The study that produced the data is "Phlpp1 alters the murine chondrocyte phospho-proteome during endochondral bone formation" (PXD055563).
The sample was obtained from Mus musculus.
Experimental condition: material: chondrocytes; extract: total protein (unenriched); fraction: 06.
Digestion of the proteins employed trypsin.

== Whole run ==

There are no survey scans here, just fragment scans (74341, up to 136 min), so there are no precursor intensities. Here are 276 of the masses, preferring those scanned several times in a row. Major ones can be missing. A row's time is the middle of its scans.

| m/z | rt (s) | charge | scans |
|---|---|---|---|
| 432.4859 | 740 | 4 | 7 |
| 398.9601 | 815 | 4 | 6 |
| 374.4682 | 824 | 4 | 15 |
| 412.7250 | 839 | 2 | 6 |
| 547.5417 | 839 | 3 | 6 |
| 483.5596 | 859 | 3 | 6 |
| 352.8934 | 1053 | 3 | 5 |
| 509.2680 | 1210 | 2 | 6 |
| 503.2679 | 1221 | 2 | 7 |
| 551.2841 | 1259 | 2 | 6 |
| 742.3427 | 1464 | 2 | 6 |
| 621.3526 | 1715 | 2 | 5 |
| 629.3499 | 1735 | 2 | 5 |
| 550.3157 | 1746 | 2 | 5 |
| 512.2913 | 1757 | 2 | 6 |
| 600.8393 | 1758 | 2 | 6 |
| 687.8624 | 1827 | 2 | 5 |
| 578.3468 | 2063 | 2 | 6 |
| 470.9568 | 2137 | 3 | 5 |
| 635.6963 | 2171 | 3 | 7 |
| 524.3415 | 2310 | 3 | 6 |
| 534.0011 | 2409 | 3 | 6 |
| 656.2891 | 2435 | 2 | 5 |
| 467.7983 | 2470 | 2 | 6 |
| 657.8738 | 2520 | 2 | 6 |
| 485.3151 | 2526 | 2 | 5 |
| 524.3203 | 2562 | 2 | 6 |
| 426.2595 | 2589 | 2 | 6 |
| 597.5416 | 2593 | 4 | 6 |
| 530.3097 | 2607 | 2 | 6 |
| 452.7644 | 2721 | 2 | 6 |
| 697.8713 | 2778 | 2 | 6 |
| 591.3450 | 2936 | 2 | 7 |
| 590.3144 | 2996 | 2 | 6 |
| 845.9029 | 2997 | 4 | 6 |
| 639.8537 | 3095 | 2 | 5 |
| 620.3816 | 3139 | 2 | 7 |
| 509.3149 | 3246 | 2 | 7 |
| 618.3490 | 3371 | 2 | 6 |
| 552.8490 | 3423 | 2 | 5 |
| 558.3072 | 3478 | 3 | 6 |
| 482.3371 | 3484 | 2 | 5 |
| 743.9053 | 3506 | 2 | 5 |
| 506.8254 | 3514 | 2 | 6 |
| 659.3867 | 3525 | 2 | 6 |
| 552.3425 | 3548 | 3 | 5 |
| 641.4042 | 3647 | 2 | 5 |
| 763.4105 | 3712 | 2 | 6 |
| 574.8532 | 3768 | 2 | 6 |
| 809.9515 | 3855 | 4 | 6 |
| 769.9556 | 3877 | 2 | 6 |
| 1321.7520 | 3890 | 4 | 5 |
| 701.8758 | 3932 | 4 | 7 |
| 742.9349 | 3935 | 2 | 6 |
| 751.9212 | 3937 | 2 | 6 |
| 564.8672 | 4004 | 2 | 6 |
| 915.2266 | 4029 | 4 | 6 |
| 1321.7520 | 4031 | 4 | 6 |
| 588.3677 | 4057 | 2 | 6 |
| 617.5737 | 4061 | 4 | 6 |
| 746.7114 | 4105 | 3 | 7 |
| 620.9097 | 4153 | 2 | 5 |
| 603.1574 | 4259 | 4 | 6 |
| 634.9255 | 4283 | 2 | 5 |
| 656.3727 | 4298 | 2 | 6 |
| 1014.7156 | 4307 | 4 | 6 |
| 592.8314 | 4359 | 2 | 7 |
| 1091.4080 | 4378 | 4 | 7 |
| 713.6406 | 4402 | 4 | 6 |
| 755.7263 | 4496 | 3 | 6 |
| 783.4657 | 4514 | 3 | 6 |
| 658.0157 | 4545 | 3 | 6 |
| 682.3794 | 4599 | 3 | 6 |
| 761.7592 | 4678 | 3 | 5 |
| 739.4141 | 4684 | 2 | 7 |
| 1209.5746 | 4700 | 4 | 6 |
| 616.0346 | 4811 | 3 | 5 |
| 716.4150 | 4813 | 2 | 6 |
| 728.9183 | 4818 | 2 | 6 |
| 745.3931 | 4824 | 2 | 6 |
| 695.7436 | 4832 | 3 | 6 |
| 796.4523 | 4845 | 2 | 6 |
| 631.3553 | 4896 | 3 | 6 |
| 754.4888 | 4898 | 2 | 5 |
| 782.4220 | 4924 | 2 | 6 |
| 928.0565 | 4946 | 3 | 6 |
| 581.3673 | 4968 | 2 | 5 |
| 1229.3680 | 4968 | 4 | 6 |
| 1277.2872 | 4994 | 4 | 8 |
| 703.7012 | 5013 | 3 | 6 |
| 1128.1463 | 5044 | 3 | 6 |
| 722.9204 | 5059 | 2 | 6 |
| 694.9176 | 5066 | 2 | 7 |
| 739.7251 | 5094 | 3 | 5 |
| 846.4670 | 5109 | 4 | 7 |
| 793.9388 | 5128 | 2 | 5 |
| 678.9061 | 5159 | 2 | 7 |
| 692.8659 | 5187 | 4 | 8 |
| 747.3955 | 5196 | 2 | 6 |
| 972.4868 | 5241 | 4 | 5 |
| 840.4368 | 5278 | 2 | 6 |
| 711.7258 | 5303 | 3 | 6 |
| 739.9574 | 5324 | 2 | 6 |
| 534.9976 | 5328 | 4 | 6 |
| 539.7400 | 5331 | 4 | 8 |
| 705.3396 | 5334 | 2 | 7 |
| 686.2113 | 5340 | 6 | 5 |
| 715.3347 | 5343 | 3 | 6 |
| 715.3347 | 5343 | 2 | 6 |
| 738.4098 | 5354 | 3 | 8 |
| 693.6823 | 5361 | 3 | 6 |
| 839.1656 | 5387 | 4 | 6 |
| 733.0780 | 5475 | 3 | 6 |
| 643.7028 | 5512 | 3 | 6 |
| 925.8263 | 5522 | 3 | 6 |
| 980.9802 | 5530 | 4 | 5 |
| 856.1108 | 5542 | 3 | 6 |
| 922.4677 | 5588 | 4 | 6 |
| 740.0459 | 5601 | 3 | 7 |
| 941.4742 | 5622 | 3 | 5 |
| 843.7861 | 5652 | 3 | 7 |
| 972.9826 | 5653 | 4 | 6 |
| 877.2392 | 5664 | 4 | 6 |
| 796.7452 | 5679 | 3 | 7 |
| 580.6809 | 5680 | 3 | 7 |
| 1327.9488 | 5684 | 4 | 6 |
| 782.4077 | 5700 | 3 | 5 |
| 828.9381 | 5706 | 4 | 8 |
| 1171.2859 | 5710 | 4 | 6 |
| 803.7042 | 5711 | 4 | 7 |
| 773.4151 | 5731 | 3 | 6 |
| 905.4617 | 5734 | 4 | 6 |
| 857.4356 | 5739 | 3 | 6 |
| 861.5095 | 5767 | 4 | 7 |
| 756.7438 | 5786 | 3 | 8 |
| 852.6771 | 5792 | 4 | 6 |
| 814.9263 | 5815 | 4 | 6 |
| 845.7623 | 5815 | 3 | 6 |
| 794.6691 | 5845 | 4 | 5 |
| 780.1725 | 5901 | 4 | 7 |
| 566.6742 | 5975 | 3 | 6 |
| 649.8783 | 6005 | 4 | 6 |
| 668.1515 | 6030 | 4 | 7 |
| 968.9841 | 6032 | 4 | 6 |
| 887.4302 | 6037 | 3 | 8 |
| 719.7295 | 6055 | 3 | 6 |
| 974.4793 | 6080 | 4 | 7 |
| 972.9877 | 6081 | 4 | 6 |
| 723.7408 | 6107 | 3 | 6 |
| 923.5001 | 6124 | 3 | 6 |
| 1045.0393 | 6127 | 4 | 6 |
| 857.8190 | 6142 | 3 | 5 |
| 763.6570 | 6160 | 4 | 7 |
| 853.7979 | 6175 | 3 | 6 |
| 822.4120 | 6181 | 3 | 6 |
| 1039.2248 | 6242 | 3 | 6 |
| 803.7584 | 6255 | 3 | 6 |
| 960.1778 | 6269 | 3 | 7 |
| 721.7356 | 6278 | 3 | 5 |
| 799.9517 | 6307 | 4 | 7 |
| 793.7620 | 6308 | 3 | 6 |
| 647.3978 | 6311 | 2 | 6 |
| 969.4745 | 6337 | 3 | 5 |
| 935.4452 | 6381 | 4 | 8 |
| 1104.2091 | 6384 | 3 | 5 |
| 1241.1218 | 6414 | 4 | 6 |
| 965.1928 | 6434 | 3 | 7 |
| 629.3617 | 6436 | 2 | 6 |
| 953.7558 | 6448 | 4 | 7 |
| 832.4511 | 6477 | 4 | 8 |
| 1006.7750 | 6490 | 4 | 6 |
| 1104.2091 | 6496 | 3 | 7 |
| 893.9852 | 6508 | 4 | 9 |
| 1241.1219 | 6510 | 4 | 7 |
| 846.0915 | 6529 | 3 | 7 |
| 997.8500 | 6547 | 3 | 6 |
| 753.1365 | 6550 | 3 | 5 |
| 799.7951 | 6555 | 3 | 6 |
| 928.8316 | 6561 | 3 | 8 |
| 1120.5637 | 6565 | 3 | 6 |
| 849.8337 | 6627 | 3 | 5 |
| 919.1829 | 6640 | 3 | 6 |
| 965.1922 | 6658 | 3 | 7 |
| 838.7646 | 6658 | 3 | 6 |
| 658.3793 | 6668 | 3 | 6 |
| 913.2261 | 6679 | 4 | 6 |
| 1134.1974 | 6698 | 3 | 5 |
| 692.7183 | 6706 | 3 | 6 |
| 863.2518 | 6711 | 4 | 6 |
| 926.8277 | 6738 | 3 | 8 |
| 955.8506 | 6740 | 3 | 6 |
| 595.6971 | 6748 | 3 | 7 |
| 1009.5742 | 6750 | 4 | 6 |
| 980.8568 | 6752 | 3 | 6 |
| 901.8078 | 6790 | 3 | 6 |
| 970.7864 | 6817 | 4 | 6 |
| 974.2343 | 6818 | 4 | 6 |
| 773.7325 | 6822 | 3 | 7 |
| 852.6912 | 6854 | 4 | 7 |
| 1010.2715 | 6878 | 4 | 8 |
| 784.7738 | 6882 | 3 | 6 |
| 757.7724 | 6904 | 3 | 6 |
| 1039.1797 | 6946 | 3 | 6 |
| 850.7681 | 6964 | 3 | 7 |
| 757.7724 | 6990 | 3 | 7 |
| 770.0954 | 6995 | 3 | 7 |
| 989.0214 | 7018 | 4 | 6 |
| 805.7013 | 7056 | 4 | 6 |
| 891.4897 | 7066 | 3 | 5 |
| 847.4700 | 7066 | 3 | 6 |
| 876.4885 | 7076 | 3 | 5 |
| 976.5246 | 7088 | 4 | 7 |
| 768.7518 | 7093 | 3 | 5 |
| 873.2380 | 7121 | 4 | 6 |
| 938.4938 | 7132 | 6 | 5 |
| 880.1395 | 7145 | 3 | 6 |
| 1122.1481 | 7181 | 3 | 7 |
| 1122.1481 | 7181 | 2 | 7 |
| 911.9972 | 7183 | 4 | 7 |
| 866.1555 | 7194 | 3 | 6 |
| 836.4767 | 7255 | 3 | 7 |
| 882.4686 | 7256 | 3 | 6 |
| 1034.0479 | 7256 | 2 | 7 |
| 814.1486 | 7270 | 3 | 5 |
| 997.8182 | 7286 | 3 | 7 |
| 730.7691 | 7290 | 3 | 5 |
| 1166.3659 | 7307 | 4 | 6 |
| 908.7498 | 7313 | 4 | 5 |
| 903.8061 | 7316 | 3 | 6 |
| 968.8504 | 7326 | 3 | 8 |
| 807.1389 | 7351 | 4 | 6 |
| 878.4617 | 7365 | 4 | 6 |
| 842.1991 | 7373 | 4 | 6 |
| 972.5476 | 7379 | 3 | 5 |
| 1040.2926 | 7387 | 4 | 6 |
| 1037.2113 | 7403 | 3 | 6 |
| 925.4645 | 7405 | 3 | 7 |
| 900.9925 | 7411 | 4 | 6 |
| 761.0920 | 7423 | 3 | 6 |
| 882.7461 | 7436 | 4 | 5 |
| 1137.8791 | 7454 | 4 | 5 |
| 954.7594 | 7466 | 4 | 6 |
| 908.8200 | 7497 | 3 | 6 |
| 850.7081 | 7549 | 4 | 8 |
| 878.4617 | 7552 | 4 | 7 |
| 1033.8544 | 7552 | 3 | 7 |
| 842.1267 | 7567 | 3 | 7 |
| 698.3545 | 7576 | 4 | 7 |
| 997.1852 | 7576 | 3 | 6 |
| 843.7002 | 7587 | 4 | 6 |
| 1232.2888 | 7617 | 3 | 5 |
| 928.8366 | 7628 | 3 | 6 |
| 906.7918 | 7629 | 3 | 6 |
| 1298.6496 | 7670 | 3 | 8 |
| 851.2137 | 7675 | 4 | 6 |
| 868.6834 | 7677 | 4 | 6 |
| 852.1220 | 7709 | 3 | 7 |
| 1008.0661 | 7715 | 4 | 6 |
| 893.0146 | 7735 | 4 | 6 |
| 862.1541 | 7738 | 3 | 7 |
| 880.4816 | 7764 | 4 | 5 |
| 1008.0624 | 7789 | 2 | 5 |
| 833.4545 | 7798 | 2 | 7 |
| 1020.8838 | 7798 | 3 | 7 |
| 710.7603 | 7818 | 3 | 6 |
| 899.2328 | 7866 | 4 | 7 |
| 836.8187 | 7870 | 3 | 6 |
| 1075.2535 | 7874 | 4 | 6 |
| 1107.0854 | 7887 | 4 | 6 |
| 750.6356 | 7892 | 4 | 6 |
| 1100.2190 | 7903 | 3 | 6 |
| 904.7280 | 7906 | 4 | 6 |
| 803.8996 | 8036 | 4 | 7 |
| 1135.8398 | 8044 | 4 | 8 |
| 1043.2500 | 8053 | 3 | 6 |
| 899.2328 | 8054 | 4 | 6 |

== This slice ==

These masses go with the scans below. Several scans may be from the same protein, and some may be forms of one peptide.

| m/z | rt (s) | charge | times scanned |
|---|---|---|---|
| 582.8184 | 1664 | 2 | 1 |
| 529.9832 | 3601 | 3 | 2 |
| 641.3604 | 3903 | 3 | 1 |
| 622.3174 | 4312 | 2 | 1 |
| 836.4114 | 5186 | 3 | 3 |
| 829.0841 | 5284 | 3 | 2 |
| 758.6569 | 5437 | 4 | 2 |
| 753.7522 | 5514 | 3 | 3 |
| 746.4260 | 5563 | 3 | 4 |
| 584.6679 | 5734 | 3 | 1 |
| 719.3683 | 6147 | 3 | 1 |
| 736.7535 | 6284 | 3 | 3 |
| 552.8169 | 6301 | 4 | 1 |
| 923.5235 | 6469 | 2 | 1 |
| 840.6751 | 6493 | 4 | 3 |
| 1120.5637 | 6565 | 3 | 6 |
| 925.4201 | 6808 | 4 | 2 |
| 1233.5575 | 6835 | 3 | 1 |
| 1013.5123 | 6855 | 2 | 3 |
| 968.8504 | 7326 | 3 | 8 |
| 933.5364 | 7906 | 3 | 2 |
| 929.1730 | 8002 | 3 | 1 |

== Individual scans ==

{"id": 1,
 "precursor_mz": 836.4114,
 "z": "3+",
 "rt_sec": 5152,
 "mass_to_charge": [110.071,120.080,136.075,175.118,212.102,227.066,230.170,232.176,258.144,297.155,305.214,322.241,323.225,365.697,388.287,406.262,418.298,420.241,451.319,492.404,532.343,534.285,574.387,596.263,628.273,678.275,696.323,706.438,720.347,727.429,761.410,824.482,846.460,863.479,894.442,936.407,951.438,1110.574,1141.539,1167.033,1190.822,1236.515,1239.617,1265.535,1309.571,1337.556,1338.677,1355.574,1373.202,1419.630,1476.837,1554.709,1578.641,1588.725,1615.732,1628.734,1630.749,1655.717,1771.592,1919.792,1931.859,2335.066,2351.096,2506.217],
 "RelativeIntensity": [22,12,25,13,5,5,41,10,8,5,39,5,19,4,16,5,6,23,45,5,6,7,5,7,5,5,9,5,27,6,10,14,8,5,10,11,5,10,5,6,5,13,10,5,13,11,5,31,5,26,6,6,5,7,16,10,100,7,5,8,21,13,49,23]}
Annotated peaks:
451.319 → y1
305.214 → whole tag
720.347 → b4
1419.630 → b10
136.075 → immonium Y
420.241 → b1
824.482 → y4
120.080 → immonium F
894.442 → y12^2
1239.617 → y7
534.285 → b2
727.429 → y3
1338.677 → y8
Sequence: [TMTpro]-DNADGTYQVEYTPFEK[TMTpro] and a sodium ion in place of a proton (+21.982 Da), position not fixed by the fragments
How sure: 90%
From: Filamin-B (Flnb, Q80X90)

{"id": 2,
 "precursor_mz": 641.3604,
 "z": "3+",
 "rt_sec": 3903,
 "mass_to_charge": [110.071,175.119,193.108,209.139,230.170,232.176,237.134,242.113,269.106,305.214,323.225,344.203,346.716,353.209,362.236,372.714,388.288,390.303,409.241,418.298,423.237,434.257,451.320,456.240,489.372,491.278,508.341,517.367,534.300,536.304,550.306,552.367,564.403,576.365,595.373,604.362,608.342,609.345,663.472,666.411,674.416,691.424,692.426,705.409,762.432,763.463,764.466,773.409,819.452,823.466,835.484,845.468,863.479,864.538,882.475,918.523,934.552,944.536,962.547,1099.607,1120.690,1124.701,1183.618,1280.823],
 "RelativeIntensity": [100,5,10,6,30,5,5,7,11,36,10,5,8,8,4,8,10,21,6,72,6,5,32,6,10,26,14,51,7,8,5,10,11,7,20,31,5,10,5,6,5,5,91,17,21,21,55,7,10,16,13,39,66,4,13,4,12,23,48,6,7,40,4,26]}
Annotated peaks:
110.071 → immonium H
692.426 → y4
863.479 → b6
962.547 → b7
845.468 → b6-H2O
305.214 → whole tag
451.320 → y1
604.362 → b3
491.278 → b2
944.536 → b7-H2O
762.432 → b5
595.373 → y3
705.409 → b4
823.466 → y5
508.341 → y2
835.484 → a6
934.552 → a7
269.106 → int HM
346.716 → y4^2
576.365 → a3
242.113 → int PSG
209.139 → int VH-CO
1099.607 → b8
237.134 → int VH
674.416 → y4-H2O
550.306 → b8^2
362.236 → b1
Sequence: [TMTpro]-GEITGTVHMPSGK[TMTpro]
How sure: 99%
From: Filamin-B (Flnb, Q80X90)

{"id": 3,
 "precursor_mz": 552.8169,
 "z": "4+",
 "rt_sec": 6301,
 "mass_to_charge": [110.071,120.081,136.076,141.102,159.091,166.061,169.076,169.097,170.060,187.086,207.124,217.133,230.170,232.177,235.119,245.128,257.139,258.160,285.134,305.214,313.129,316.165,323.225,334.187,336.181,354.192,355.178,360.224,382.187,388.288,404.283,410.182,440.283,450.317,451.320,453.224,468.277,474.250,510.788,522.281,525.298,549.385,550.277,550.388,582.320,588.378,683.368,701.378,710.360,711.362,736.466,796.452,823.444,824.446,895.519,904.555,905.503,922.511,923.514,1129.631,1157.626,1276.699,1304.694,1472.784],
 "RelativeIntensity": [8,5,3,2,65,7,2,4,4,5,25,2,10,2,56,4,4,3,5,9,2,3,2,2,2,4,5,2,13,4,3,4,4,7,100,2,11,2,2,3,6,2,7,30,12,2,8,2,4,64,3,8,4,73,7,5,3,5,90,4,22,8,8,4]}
Annotated peaks:
451.320 → y1
923.514 → b6
824.446 → b5
159.091 → immonium W
711.362 → b4
235.119 → int PH
550.388 → y2
207.124 → int PH-CO
1157.626 → b8
382.187 → int PHF
582.320 → b3
468.277 → b1
305.214 → whole tag
796.452 → a5
110.071 → immonium H
1276.699 → a9
683.368 → a4
1304.694 → b9
895.519 → a6
550.277 → int PHFPA
525.298 → b2
904.555 → y5
355.178 → int PAW
120.081 → immonium F
285.134 → int HF
1129.631 → a8
169.097 → int PA
257.139 → int HF-CO
1472.784 → b11
245.128 → int FP
440.283 → a1
905.503 → b6-H2O
316.165 → int FPA
736.466 → y3
136.076 → immonium Y
701.378 → b10^2
141.102 → int PA-CO
334.187 → int VPH
453.224 → int HFPA
360.224 → y3-NH3^2
217.133 → int FP-CO
Sequence: [TMTpro]-YGGELVPHFPAWVK[TMTpro]
How sure: 99%
From: Filamin-B (Flnb, Q80X90)

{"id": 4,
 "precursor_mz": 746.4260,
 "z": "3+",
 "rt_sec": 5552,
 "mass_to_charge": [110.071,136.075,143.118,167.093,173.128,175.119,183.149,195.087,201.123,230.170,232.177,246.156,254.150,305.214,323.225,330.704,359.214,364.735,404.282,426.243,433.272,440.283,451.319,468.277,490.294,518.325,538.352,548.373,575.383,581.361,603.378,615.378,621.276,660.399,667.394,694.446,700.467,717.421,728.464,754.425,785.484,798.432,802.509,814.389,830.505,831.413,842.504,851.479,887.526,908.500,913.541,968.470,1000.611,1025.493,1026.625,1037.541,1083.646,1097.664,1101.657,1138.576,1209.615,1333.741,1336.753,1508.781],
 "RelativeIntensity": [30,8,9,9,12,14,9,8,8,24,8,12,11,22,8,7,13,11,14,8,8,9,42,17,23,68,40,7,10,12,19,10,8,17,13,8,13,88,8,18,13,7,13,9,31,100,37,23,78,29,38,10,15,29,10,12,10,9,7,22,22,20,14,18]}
Annotated peaks:
717.421 → b6
887.526 → b8
451.319 → y1
538.352 → y2
830.505 → b7
908.500 → y6
490.294 → b3
851.479 → y5
305.214 → whole tag
603.378 → b4
754.425 → y4
660.399 → b5
1000.611 → b9
667.394 → y3
802.509 → a7
1037.541 → y7
1083.646 → b10-H2O
575.383 → a4
426.243 → y5^2
433.272 → b2
1101.657 → b10
Sequence: [TMTpro]-GAGIGGLGITVEGPSESK[TMTpro]
How sure: 99%
From: Filamin-B (Flnb, Q80X90)
Looks chimeric with: [TMTpro]-VNPLGGAIALGHPLGC[Carbamidomethyl]TGAR [z=3] - y1 175.119, y2 246.156, b2 518.325, b3 615.378, y6 621.276, b4 728.464, b5 785.484, y8 831.413, b6 842.504, b7 913.541, y9 968.470, y10 1025.493, b8 1026.625, b9 1097.664, y11 1138.576, y12 1209.615

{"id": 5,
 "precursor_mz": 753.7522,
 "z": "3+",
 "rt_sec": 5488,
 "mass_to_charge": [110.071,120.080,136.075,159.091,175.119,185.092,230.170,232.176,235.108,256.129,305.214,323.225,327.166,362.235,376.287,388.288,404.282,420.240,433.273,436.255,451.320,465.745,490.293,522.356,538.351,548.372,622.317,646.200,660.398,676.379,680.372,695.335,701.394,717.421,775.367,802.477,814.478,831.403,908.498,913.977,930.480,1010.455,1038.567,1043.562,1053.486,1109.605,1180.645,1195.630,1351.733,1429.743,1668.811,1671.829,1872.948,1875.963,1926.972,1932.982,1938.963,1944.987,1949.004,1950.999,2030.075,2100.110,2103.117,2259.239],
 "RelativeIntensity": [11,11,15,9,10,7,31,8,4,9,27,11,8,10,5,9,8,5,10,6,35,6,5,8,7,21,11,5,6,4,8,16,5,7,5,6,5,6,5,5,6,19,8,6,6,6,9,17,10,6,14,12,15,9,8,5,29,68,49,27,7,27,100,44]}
Annotated peaks:
2259.239 → parent
451.320 → y1
305.214 → whole tag
433.273 → b2
362.235 → b1
538.351 → y2
717.421 → b6
1429.743 → y11
660.398 → b5
908.498 → y6
490.293 → b3
Sequence: [TMTpro]-GAGIGGLGITVEGPSESK[TMTpro] plus a sodium ion in place of a proton (+21.982 Da), site not determined
How sure: 40%
From: Filamin-B (Flnb, Q80X90), if the peptide is right

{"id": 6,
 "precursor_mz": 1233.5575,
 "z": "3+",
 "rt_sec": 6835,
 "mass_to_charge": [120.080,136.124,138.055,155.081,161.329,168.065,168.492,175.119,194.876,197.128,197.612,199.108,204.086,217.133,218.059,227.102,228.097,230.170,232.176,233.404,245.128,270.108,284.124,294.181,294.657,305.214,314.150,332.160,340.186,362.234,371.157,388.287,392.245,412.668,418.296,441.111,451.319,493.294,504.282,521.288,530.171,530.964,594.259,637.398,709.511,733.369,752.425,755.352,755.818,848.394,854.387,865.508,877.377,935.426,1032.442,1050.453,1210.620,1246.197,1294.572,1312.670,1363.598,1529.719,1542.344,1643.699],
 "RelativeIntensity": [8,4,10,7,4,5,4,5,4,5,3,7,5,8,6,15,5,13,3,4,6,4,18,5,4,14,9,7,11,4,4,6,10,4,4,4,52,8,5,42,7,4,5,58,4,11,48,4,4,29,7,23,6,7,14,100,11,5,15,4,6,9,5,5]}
Annotated peaks:
1050.453 → b7
637.398 → y2
451.319 → y1
752.425 → y3
521.288 → b2
848.394 → b5
865.508 → y4
284.124 → int GPE
1294.572 → b9
227.102 → int EP
1032.442 → b7-H2O
305.214 → whole tag
1210.620 → y7
340.186 → int PEI
733.369 → b4
392.245 → b1
314.150 → int PFS-H2O
217.133 → int PF-CO
120.080 → immonium F
493.294 → a2
332.160 → int PFS
199.108 → int EP-CO
155.081 → int GP
530.171 → int PDDSD
935.426 → b6
245.128 → int PF
218.059 → int GC[Carbamidomethyl]
1363.598 → b10-H2O
1643.699 → b12
594.259 → int PFSFD
270.108 → int DGP
Sequence: [TMTpro]-SEPDDSDPFSFDGPEIMGC[Carbamidomethyl]TGC[Carbamidomethyl]QIDWK[TMTpro]
How sure: 99%
From: Nucleosome assembly protein 1-like 1 (Nap1l1, P28656)

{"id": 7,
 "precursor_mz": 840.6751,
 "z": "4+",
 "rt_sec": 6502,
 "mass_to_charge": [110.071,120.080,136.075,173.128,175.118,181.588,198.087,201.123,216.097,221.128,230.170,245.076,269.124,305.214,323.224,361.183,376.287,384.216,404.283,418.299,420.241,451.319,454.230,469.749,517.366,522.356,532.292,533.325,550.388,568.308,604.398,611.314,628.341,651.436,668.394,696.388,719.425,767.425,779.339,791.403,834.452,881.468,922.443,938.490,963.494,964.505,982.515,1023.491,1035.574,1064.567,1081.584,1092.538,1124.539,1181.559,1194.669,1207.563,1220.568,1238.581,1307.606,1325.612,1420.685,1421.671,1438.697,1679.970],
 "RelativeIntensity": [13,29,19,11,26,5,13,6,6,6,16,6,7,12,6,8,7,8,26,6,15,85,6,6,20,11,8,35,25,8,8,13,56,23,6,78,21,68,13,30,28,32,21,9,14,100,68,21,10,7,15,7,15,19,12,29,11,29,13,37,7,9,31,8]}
Annotated peaks:
451.319 → y1
1207.563 → b8
120.080 → immonium F
834.452 → b5
404.283 → b1
550.388 → y2
651.436 → y3
719.425 → b4
517.366 → b2
963.494 → b6
110.071 → immonium H
305.214 → whole tag
1421.671 → b10
604.398 → b3
376.287 → a1
1092.538 → b7
Sequence: [TMTpro]-VLSDDEEDVDFDIIHNANDTFTVK[TMTpro]
How sure: 99%
From: Filamin-B (Flnb, Q80X90)
Looks chimeric with: [TMTpro]-DLYANTVLSGGTTMYPGIADR [z=3] - y1 175.118, y3 361.183, b2 533.325, y6 628.341, b3 696.388, b4 767.425, y7 791.403, b5 881.468, y8 922.443, b6 982.515, y9 1023.491, b7 1081.584, y10 1124.539, y11 1181.559, b8 1194.669, y12 1238.581, y13 1325.612, y14 1438.697

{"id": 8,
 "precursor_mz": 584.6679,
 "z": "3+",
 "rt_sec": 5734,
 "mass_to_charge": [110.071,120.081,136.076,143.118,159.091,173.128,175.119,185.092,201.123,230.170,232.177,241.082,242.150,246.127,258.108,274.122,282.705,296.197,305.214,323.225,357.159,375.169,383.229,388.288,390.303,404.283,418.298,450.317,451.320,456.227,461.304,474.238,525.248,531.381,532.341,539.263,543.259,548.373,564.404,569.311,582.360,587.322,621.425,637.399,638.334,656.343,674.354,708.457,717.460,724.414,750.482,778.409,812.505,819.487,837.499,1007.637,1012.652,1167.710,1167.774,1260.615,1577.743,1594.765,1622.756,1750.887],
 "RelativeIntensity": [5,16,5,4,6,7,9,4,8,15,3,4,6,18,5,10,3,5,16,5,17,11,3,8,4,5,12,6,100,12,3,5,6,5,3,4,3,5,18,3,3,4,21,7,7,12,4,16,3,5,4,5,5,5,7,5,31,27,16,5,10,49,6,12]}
Annotated peaks:
451.320 → y1
621.425 → y3
246.127 → a2
564.404 → y2
357.159 → b3-H2O
708.457 → y4
305.214 → whole tag
456.227 → b4-H2O
656.343 → b6-H2O
375.169 → b3
274.122 → b2
201.123 → int TV
173.128 → int TV-CO
837.499 → y5
242.150 → int LQ
474.238 → b4
258.108 → int QE
819.487 → y5-H2O
674.354 → b6
587.322 → b5
282.705 → y2^2
569.311 → b5-H2O
Sequence: C[Carbamidomethyl]LTVLSLQESGLK[TMTpro]
How sure: 99%
From: Filamin-B (Flnb, Q80X90)

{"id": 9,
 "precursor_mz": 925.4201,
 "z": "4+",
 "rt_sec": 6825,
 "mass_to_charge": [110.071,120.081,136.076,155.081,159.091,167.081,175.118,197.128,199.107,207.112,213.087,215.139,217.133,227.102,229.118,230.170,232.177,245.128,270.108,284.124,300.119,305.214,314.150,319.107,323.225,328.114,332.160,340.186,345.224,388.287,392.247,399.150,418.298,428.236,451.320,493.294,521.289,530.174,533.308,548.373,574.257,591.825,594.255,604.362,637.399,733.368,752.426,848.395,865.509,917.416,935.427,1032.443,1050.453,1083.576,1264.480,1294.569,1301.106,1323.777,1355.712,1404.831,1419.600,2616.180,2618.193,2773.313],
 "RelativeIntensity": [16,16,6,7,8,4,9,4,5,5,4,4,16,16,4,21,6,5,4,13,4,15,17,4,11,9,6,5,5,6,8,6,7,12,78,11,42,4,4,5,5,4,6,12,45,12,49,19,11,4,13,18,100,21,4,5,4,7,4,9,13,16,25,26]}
The same neutral mass as scan 6, in a different charge state and at about the same time. The peaks in common include that scan's b5, b6, b7, b9, y1, y2, y3 and y4.
Annotated peaks:
1050.453 → b7
451.320 → y1
752.426 → y3
637.399 → y2
521.289 → b2
848.395 → b5
1032.443 → b7-H2O
314.150 → int PFS-H2O
217.133 → int PF-CO
120.081 → immonium F
227.102 → int EP
305.214 → whole tag
935.427 → b6
284.124 → int GPE
733.368 → b4
865.509 → y4
493.294 → a2
328.114 → int PDD
159.091 → immonium W
392.247 → b1
155.081 → int GP
399.150 → int DGPE
594.255 → int PFSFD
332.160 → int PFS
340.186 → int PEI
245.128 → int PF
1294.569 → b9
199.107 → int EP-CO
270.108 → int DGP
319.107 → int GC[Carbamidomethyl]T
917.416 → b6-H2O
300.119 → int SDP
229.118 → int ID
530.174 → int PDDSD
213.087 → int PD
Sequence: [TMTpro]-SEPDDSDPFSFDGPEIMGC[Carbamidomethyl]TGC[Carbamidomethyl]QIDWK[TMTpro]
How sure: 90%
From: Nucleosome assembly protein 1-like 1 (Nap1l1, P28656)

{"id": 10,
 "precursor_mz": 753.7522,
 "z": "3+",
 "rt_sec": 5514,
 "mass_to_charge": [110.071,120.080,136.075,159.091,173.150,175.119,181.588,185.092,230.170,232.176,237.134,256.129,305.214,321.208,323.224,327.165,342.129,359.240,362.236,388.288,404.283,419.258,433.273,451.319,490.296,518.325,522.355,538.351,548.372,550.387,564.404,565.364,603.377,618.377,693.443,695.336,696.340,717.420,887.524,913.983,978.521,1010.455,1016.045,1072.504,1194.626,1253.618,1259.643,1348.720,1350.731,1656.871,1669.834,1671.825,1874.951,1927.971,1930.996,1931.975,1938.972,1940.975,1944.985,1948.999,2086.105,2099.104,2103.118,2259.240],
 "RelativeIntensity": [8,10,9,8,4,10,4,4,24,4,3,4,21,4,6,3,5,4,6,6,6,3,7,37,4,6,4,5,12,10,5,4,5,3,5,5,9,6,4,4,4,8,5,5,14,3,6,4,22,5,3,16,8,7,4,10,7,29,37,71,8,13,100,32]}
Annotated peaks:
451.319 → y1
2259.240 → parent
305.214 → whole tag
433.273 → b2
717.420 → b6
362.236 → b1
1259.643 → y9
603.377 → b4
1656.871 → y14
538.351 → y2
887.524 → b8
490.296 → b3
Sequence: [TMTpro]-GAGIGGLGITVEGPSESK[TMTpro] + a sodium ion in place of a proton (+21.982 Da) (site open)
How sure: 40%
From: Filamin-B (Flnb, Q80X90), if the peptide is right

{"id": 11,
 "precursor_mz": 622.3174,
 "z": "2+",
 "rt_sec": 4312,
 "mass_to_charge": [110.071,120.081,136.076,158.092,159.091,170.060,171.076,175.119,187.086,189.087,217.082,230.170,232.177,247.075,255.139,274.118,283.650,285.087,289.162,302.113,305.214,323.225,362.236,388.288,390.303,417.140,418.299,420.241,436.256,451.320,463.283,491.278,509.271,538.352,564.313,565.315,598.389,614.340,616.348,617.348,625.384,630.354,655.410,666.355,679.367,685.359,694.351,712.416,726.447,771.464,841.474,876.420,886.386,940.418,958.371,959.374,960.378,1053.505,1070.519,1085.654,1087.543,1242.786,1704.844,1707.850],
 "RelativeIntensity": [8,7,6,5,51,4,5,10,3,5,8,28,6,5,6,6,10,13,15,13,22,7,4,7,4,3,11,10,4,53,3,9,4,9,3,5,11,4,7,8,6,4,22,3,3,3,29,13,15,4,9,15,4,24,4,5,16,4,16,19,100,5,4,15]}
Annotated peaks:
451.320 → y1
159.091 → immonium W
655.410 → y3
305.214 → whole tag
726.447 → y4
598.389 → y2
841.474 → y5
217.082 → b2
120.081 → immonium F
189.087 → a2
417.140 → int DWD
Sequence: TDWDAGFK[TMTpro]
How sure: 99%
From: Nuclear cap-binding protein subunit 2 (Ncbp2, Q9CQ49)

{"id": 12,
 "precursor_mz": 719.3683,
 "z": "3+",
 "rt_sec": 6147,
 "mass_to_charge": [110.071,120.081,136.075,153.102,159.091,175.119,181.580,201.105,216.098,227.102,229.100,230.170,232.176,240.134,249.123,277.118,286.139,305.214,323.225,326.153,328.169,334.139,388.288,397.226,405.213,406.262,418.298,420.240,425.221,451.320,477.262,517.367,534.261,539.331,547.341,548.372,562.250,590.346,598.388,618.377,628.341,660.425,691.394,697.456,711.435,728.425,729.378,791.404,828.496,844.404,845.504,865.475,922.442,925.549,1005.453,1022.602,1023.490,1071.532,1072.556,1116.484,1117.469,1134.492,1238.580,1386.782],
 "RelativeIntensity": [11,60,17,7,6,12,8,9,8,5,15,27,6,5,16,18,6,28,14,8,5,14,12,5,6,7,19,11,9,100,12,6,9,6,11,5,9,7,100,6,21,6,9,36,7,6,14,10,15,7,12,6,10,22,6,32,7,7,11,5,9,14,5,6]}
Annotated peaks:
451.320 → y1
598.388 → y2
120.081 → immonium F
697.456 → y3
1022.602 → y6
305.214 → whole tag
925.549 → y5
277.118 → b2
249.123 → a2
828.496 → y4
229.100 → int PM
1134.492 → b10
334.139 → b3
201.105 → int PM-CO
425.221 → int PPMV
562.250 → b5
1117.469 → b10-NH3
216.098 → int NT
326.153 → int PPM
1005.453 → b9
286.139 → int EGV
328.169 → int PMV
1116.484 → b10-H2O
227.102 → int EP
Sequence: FEGVELNTDEPPMVFK[TMTpro]
How sure: 99%
From: Ubiquitin carboxyl-terminal hydrolase 14 (Usp14, Q9JMA1)

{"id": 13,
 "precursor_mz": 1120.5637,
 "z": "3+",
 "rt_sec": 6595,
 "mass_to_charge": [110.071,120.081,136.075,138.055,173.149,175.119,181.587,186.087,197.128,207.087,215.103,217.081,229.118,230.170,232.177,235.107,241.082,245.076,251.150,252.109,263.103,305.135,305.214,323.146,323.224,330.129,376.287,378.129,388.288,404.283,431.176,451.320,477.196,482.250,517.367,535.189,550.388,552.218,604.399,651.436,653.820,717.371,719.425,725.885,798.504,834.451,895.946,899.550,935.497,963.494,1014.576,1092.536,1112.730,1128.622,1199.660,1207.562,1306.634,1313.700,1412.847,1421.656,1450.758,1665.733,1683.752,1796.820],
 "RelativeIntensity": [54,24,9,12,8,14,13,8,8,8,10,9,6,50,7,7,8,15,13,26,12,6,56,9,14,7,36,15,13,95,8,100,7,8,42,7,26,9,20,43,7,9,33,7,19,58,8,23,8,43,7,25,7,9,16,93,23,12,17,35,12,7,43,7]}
The same neutral mass as scan 7, at another charge, but 2 min later. Shared peaks include scan 7's b5, b6, b7, b8, b10, y1, y2 and y3.
Annotated peaks:
451.320 → y1
404.283 → b1
1207.562 → b8
834.451 → b5
305.214 → whole tag
110.071 → immonium H
651.436 → y3
1683.752 → b12
963.494 → b6
517.367 → b2
376.287 → a1
1421.656 → b10
719.425 → b4
252.109 → int HN
550.388 → y2
1092.536 → b7
120.081 → immonium F
1306.634 → b9
899.550 → y5
604.399 → b3
798.504 → y4
1199.660 → y8
378.129 → int DFD
245.076 → int DE
251.150 → int IH
263.103 → int DF
1313.700 → y9
1450.758 → y10
215.103 → int DV
217.081 → int DT
717.371 → y10-NH3^2
323.146 → int HNA
1128.622 → y7
186.087 → int NA
935.497 → a6
431.176 → int LSDD
725.885 → y10^2
1665.733 → b12-H2O
1014.576 → y6
477.196 → int DVDF
330.129 → int DVD
235.107 → int DF-CO
229.118 → int DI
Sequence: [TMTpro]-VLSDDEEDVDFDIIHNANDTFTVK[TMTpro]
How sure: 99%
From: Filamin-B (Flnb, Q80X90)

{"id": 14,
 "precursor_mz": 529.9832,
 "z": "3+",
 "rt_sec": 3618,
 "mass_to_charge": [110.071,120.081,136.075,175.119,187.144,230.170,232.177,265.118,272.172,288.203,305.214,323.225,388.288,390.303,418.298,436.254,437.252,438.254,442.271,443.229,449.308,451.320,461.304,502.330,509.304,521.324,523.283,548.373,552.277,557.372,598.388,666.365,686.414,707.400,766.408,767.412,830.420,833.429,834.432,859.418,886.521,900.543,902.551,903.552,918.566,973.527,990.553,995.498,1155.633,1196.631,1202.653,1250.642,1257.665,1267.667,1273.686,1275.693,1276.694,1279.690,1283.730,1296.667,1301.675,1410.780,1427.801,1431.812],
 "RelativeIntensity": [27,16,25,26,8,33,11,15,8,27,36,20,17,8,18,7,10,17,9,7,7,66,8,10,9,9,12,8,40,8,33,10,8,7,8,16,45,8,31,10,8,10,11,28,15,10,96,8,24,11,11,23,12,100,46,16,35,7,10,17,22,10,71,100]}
Annotated peaks:
990.553 → b6
451.320 → y1
305.214 → whole tag
598.388 → y2
418.298 → b1
767.412 → y4-NH3
120.081 → immonium F
973.527 → b6-NH3
686.414 → b3-NH3
557.372 → b2-NH3
390.303 → a1
Sequence: [TMTpro]-IRETADFK[TMTpro]
How sure: 90%
From: Filamin-B (Flnb, Q80X90)

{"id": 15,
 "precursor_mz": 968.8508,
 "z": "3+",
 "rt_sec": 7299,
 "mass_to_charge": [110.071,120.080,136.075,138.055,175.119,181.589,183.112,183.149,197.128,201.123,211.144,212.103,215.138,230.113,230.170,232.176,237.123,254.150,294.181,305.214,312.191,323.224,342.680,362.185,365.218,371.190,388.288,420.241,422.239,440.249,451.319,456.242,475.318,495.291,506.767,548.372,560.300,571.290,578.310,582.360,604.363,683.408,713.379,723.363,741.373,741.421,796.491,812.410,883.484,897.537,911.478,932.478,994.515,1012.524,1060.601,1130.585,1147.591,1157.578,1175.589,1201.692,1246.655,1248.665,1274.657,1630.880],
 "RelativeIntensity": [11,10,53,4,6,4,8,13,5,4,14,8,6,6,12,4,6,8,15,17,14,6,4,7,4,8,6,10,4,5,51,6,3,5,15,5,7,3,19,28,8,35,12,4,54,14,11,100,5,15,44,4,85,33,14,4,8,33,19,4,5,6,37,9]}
Annotated peaks:
812.410 → b5
994.515 → b7-H2O
741.373 → b4
136.075 → immonium Y
451.319 → y1
911.478 → b6
1274.657 → b9
683.408 → y3
1012.524 → b7
1157.578 → b8-H2O
582.360 → y2
578.310 → b3
1175.589 → b8
305.214 → whole tag
897.537 → y5
294.181 → int PLT-H2O
312.191 → int PLT
211.144 → int PL
1060.601 → y6
183.149 → int PL-CO
713.379 → a4
796.491 → y4
420.241 → b1
1630.880 → y12
212.103 → int TAG-H2O
1147.591 → a8
183.112 → int VT-H2O
560.300 → b3-H2O
1248.665 → y8
230.113 → int TAG
215.138 → int LT
440.249 → int PLTAG
1246.655 → a9
197.128 → int VP
883.484 → a6
723.363 → b4-H2O
201.123 → int VT
571.290 → int PLTAGM
Sequence: [TMTpro]-DGTYAVTYVPLTAGMYTLTMK[TMTpro]
How sure: 99%
From: Filamin-B (Flnb, Q80X90)

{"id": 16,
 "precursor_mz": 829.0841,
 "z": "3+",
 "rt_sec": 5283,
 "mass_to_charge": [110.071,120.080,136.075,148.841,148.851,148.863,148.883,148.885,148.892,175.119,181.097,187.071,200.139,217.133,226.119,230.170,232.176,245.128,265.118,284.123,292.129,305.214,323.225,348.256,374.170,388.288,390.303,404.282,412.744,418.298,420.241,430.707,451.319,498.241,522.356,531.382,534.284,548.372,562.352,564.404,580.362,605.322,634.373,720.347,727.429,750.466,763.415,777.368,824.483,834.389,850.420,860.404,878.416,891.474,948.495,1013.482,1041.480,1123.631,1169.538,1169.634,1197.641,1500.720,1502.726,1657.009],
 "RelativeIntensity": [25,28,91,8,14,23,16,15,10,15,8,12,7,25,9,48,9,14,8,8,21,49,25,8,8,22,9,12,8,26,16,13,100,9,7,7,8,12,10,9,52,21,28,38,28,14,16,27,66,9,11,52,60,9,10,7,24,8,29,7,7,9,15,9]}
Against scan 1, the neutral mass is about 21.98 Da lighter. Shared peaks include that scan's b1, b2, b4, y1, y3 and y4.
Annotated peaks:
451.319 → y1
136.075 → immonium Y
824.483 → y4
878.416 → b6
860.404 → b6-H2O
580.362 → y2
305.214 → whole tag
720.347 → b4
1169.538 → b8
727.429 → y3
120.080 → immonium F
777.368 → b5
217.133 → int PF-CO
1041.480 → b7
292.129 → int YQ
605.322 → b3
420.241 → b1
245.128 → int PF
187.071 → int AD
850.420 → a6
562.352 → y2-H2O
374.170 → int PFE
412.744 → y4^2
534.284 → b2
265.118 → int TY
1013.482 → a7
Sequence: [TMTpro]-DNADGTYQVEYTPFEK[TMTpro]
How sure: 99%
From: Filamin-B (Flnb, Q80X90)

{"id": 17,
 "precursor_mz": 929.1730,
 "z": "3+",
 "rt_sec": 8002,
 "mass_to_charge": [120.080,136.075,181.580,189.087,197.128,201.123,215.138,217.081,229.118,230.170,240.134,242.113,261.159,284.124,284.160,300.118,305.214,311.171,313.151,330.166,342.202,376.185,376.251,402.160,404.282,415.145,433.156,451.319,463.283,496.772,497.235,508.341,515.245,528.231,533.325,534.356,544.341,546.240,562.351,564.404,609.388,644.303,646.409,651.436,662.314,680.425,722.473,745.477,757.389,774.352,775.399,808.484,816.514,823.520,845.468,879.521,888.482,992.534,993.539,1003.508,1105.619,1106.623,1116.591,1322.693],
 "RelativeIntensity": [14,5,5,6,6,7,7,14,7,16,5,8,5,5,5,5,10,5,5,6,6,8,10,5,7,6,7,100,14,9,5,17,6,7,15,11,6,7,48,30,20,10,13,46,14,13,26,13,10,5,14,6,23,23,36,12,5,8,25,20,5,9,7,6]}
Annotated peaks:
451.319 → y1
651.436 → y3
564.404 → y2
722.473 → y4
823.520 → y5
1003.508 → b10
775.399 → b8
662.314 → b7
217.081 → int SE
120.080 → immonium F
305.214 → whole tag
757.389 → b8-H2O
644.303 → b7-H2O
376.185 → int DFL
201.123 → int IS
229.118 → int LD
1116.591 → b11
433.156 → int SETD
215.138 → int TL
189.087 → int ST
342.202 → int LLD
515.245 → b6
197.128 → int TL-H2O
330.166 → int ISE
261.159 → int FL
888.482 → b9
311.171 → b4-H2O
240.134 → b3-H2O
497.235 → b6-H2O
Sequence: LGSAADFLLDISETDLSTLTASIK[TMTpro]
How sure: 90%
From: Filamin-B (Flnb, Q80X90)

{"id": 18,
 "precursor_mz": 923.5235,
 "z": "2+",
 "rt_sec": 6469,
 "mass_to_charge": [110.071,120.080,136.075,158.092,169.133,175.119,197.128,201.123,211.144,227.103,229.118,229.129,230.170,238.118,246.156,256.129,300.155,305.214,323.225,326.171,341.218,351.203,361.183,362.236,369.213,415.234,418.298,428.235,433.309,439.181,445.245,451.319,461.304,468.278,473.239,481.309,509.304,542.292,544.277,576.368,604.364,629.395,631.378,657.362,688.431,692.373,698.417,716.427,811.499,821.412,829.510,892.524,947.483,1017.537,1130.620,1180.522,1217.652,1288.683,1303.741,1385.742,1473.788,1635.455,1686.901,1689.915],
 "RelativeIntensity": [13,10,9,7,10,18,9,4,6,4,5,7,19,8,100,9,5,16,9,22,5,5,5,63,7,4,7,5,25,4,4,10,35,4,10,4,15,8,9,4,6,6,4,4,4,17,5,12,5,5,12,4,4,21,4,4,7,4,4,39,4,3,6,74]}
Annotated peaks:
246.156 → y2
362.236 → b1
1385.742 → y13
461.304 → b2
433.309 → a2
326.171 → int PVE
1017.537 → y9
175.119 → y1
692.373 → y6
305.214 → whole tag
829.510 → b6
716.427 → b5
169.133 → int VP-CO
120.080 → immonium F
473.239 → int PVEF
197.128 → int VP
544.277 → int PVEFA
256.129 → int PAS
238.118 → int PAS-H2O
229.129 → y2-NH3
158.092 → y1-NH3
369.213 → int PASL
1217.652 → y11
211.144 → int LP
629.395 → b4
698.417 → b5-H2O
229.118 → int VE
821.412 → y7
361.183 → y3
811.499 → b6-H2O
300.155 → int AID
1288.683 → y12
1130.620 → y10
201.123 → int SL
688.431 → a5
657.362 → int PVEFAI
Sequence: [TMTpro]-GVPASLPVEFAIDAR
How sure: 99%
From: Filamin-B (Flnb, Q80X90)

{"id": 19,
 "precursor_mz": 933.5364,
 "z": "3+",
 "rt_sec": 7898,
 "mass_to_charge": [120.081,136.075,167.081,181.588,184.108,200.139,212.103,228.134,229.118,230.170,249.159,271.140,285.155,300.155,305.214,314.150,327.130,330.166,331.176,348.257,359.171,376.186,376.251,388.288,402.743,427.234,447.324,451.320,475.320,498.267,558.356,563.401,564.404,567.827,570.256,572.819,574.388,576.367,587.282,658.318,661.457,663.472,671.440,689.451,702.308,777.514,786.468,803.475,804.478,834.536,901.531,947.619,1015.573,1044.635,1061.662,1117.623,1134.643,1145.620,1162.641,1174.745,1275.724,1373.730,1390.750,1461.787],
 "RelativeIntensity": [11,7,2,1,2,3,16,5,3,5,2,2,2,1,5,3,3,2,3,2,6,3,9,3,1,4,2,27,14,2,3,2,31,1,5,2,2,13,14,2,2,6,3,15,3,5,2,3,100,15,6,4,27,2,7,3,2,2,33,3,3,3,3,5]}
Annotated peaks:
804.478 → b5
1162.641 → b8
564.404 → y2
1015.573 → b7
451.320 → y1
212.103 → int PN
689.451 → b4
834.536 → y5
475.320 → b2
587.282 → int PNFLD
576.367 → b3
120.081 → immonium F
376.251 → b1
136.075 → immonium Y
1061.662 → y7
901.531 → b6
663.472 → y3
359.171 → int PNF
305.214 → whole tag
777.514 → y4
1461.787 → b11
228.134 → int IN
947.619 → y6
1275.724 → b9
1390.750 → b10
671.440 → b4-H2O
327.130 → int DPN
1373.730 → b10-NH3
200.139 → int IN-CO
229.118 → int LD
1174.745 → y8
376.186 → int FLD
558.356 → b3-H2O
184.108 → int PN-CO
658.318 → int PNFLDA
1044.635 → y7-NH3
348.257 → a1
661.457 → a4
1134.643 → a8
271.140 → int GNV
1145.620 → b8-NH3
786.468 → b5-H2O
330.166 → int TLD
447.324 → a2
285.155 → int NLG
300.155 → int LDA
Sequence: [TMTpro]-AVTLDPNFLDAYINLGNVLK[TMTpro]
How sure: 99%
From: UDP-N-acetylglucosamine--peptide N-acetylglucosaminyltransferase 110 kDa subunit (Ogt, Q8CGY8)

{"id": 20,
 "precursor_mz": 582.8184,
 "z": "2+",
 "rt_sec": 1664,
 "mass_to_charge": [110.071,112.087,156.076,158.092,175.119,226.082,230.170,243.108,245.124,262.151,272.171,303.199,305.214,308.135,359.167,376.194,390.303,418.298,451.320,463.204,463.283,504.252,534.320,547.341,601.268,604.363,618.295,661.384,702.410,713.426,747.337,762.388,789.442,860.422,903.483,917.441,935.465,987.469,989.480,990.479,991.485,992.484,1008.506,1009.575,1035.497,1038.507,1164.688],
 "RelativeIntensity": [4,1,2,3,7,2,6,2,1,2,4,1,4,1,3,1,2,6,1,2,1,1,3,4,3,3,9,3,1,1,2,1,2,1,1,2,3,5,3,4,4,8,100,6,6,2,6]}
Annotated peaks:
618.295 → y5
175.119 → y1
418.298 → b1
547.341 → b2
305.214 → whole tag
661.384 → b3
359.167 → y3-NH3
601.268 → y5-NH3
158.092 → y1-NH3
747.337 → y6
390.303 → a1
262.151 → y2
789.442 → b4
504.252 → y4
245.124 → y2-NH3
376.194 → y3
903.483 → b5
112.087 → immonium R-NH3
Sequence: [TMTpro]-IENQNSR
How sure: 99%
From: Histone deacetylase 3 (Hdac3, O88895)

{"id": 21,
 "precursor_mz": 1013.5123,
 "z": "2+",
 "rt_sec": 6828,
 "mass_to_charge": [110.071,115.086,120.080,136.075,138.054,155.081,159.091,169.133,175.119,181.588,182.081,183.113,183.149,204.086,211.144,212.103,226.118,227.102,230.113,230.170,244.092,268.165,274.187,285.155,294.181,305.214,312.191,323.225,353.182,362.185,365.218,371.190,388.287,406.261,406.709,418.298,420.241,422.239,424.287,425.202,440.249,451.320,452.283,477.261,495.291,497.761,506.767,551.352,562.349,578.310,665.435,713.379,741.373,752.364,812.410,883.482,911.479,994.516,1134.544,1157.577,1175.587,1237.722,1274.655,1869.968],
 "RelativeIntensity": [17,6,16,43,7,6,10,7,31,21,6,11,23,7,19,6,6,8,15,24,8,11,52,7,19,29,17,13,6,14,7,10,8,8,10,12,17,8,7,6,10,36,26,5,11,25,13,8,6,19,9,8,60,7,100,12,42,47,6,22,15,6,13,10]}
Against scan 15, this peptide measures about 878.52 Da lighter. The peaks in common include that scan's b1, b3, b4, b5, b6, b8 and b9. Moved by the same mass: scan 15's y6 to 182.081 (y1 here), y12 to 752.364 (y7 here).
Annotated peaks:
812.410 → b5
741.373 → b4
994.516 → b7-H2O
136.075 → immonium Y
911.479 → b6
305.214 → whole tag
1157.577 → b8-H2O
578.310 → b3
294.181 → int PLT-H2O
312.191 → int PLT
420.241 → b1
230.113 → int TAG
1175.587 → b8
1274.655 → b9
883.482 → a6
440.249 → int PLTAG
713.379 → a4
752.364 → y7
182.081 → y1
212.103 → int TAG-H2O
477.261 → b2
Sequence: [TMTpro]-DGTYAVTYVPLTAGMY
How sure: 99%
From: Filamin-B (Flnb, Q80X90)

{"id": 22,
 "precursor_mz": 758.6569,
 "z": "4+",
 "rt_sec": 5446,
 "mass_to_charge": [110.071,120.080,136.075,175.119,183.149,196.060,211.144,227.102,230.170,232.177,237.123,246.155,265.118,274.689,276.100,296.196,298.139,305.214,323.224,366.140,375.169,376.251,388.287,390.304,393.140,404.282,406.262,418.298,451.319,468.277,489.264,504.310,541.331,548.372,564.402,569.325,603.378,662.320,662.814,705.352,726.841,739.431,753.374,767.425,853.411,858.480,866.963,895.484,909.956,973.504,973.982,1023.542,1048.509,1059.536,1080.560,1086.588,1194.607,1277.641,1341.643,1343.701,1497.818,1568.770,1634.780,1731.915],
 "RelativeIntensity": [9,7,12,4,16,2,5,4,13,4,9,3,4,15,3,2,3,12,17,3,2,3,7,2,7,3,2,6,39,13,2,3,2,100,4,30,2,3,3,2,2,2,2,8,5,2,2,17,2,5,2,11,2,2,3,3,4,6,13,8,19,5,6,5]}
Annotated peaks:
548.372 → y2
451.319 → y1
569.325 → b2
895.484 → b5
183.149 → int PI-CO
274.689 → y2^2
468.277 → b1
1341.643 → b9
136.075 → immonium Y
305.214 → whole tag
1023.542 → b6
237.123 → int TY-CO
767.425 → b4
393.140 → int YGGD
1277.641 → b9-CH4SO
1568.770 → b11
211.144 → int PI
265.118 → int TY
1194.607 → b8
1080.560 → b7
276.100 → int M[Oxidation]Q
541.331 → a2
739.431 → a4
375.169 → int M[Oxidation]QV
Sequence: [TMTpro]-YTPTQQGNM[Oxidation]QVLVTYGGDPIPK[TMTpro]
How sure: 99%
From: Filamin-B (Flnb, Q80X90)

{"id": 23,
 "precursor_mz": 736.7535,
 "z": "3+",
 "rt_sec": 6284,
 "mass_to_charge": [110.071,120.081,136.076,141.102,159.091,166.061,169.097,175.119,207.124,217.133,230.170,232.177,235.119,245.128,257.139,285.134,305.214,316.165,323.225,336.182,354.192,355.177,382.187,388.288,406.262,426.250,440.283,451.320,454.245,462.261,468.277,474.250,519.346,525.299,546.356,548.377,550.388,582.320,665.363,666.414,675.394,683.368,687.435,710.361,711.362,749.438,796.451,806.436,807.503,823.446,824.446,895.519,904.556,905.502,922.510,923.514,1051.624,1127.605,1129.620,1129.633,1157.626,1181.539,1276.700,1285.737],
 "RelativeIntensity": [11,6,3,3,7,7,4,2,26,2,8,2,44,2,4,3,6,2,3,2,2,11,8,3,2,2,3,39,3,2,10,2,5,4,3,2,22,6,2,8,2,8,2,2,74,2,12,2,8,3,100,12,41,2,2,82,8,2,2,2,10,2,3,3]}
Same neutral mass as scan 3, in a different charge state and at about the same time. Shared peaks include that scan's b3, b4, b5, b6, b8, y1, y2 and y5.
Annotated peaks:
824.446 → b5
923.514 → b6
711.362 → b4
235.119 → int PH
904.556 → y5
451.320 → y1
207.124 → int PH-CO
550.388 → y2
796.451 → a5
895.519 → a6
110.071 → immonium H
355.177 → int PAW
1157.626 → b8
468.277 → b1
683.368 → a4
1051.624 → y6
807.503 → y4
382.187 → int PHF
159.091 → immonium W
582.320 → b3
305.214 → whole tag
120.081 → immonium F
257.139 → int HF-CO
169.097 → int PA
525.299 → b2
454.245 → int PAWV
440.283 → a1
1285.737 → y8
136.076 → immonium Y
141.102 → int PA-CO
285.134 → int HF
806.436 → b5-H2O
316.165 → int FPA
245.128 → int FP
905.502 → b6-H2O
1129.633 → a8
217.133 → int FP-CO
Sequence: [TMTpro]-YGGELVPHFPAWVK[TMTpro]
How sure: 99%
From: Filamin-B (Flnb, Q80X90)

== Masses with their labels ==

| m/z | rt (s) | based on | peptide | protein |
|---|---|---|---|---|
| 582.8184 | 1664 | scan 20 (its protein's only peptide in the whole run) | [TMTpro]-IENQNSR | Hdac3 (rests on one peptide) |
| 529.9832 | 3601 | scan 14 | [TMTpro]-IRETADFK[TMTpro] | Flnb |
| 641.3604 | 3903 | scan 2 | [TMTpro]-GEITGTVHMPSGK[TMTpro] | Flnb |
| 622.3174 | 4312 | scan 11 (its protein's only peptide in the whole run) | TDWDAGFK[TMTpro] | Ncbp2 (rests on one peptide) |
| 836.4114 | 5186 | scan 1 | [TMTpro]-DNADGTYQVEYTPFEK[TMTpro] plus a sodium ion in place of a proton (+21.982 Da), site not determined | Flnb |
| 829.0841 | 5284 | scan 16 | [TMTpro]-DNADGTYQVEYTPFEK[TMTpro] | Flnb |
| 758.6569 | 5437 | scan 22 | [TMTpro]-YTPTQQGNM[Oxidation]QVLVTYGGDPIPK[TMTpro] | Flnb |
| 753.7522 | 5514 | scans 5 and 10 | [TMTpro]-GAGIGGLGITVEGPSESK[TMTpro], carrying a sodium ion in place of a proton (+21.982 Da) at an undetermined site (only a guess) | Flnb, if the peptide is right |
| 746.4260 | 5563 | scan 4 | [TMTpro]-GAGIGGLGITVEGPSESK[TMTpro] | Flnb |
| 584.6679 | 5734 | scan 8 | C[Carbamidomethyl]LTVLSLQESGLK[TMTpro] | Flnb |
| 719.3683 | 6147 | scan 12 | FEGVELNTDEPPMVFK[TMTpro] | Usp14 |
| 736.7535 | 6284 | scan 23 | [TMTpro]-YGGELVPHFPAWVK[TMTpro] | Flnb |
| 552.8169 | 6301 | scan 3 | [TMTpro]-YGGELVPHFPAWVK[TMTpro] | Flnb |
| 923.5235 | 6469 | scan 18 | [TMTpro]-GVPASLPVEFAIDAR | Flnb |
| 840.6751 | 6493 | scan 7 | [TMTpro]-VLSDDEEDVDFDIIHNANDTFTVK[TMTpro] | Flnb |
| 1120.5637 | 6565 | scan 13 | [TMTpro]-VLSDDEEDVDFDIIHNANDTFTVK[TMTpro] | Flnb |
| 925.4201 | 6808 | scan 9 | [TMTpro]-SEPDDSDPFSFDGPEIMGC[Carbamidomethyl]TGC[Carbamidomethyl]QIDWK[TMTpro] | Nap1l1 |
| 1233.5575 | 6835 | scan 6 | [TMTpro]-SEPDDSDPFSFDGPEIMGC[Carbamidomethyl]TGC[Carbamidomethyl]QIDWK[TMTpro] | Nap1l1 |
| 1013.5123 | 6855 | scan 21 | [TMTpro]-DGTYAVTYVPLTAGMY | Flnb |
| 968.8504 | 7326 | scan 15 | [TMTpro]-DGTYAVTYVPLTAGMYTLTMK[TMTpro] | Flnb |
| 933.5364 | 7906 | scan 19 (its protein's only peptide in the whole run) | [TMTpro]-AVTLDPNFLDAYINLGNVLK[TMTpro] | Ogt (rests on one peptide) |
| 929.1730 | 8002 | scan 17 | LGSAADFLLDISETDLSTLTASIK[TMTpro] | Flnb |

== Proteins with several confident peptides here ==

- Scans 1, 2, 3, 4, 7, 8, 13, 14, 15, 16, 17, 18, 21, 22 and 23: 12 peptides of Filamin-B (Flnb, Q80X90). These scans cover residues 469-476, 787-810, 910-931, 1187-1221, 1284-1299, 1355-1372, 1531-1545, 1758-1770, 1920-1943 and 2289-2301 of its 2602 residues. Scans 5 and 10 may belong here too.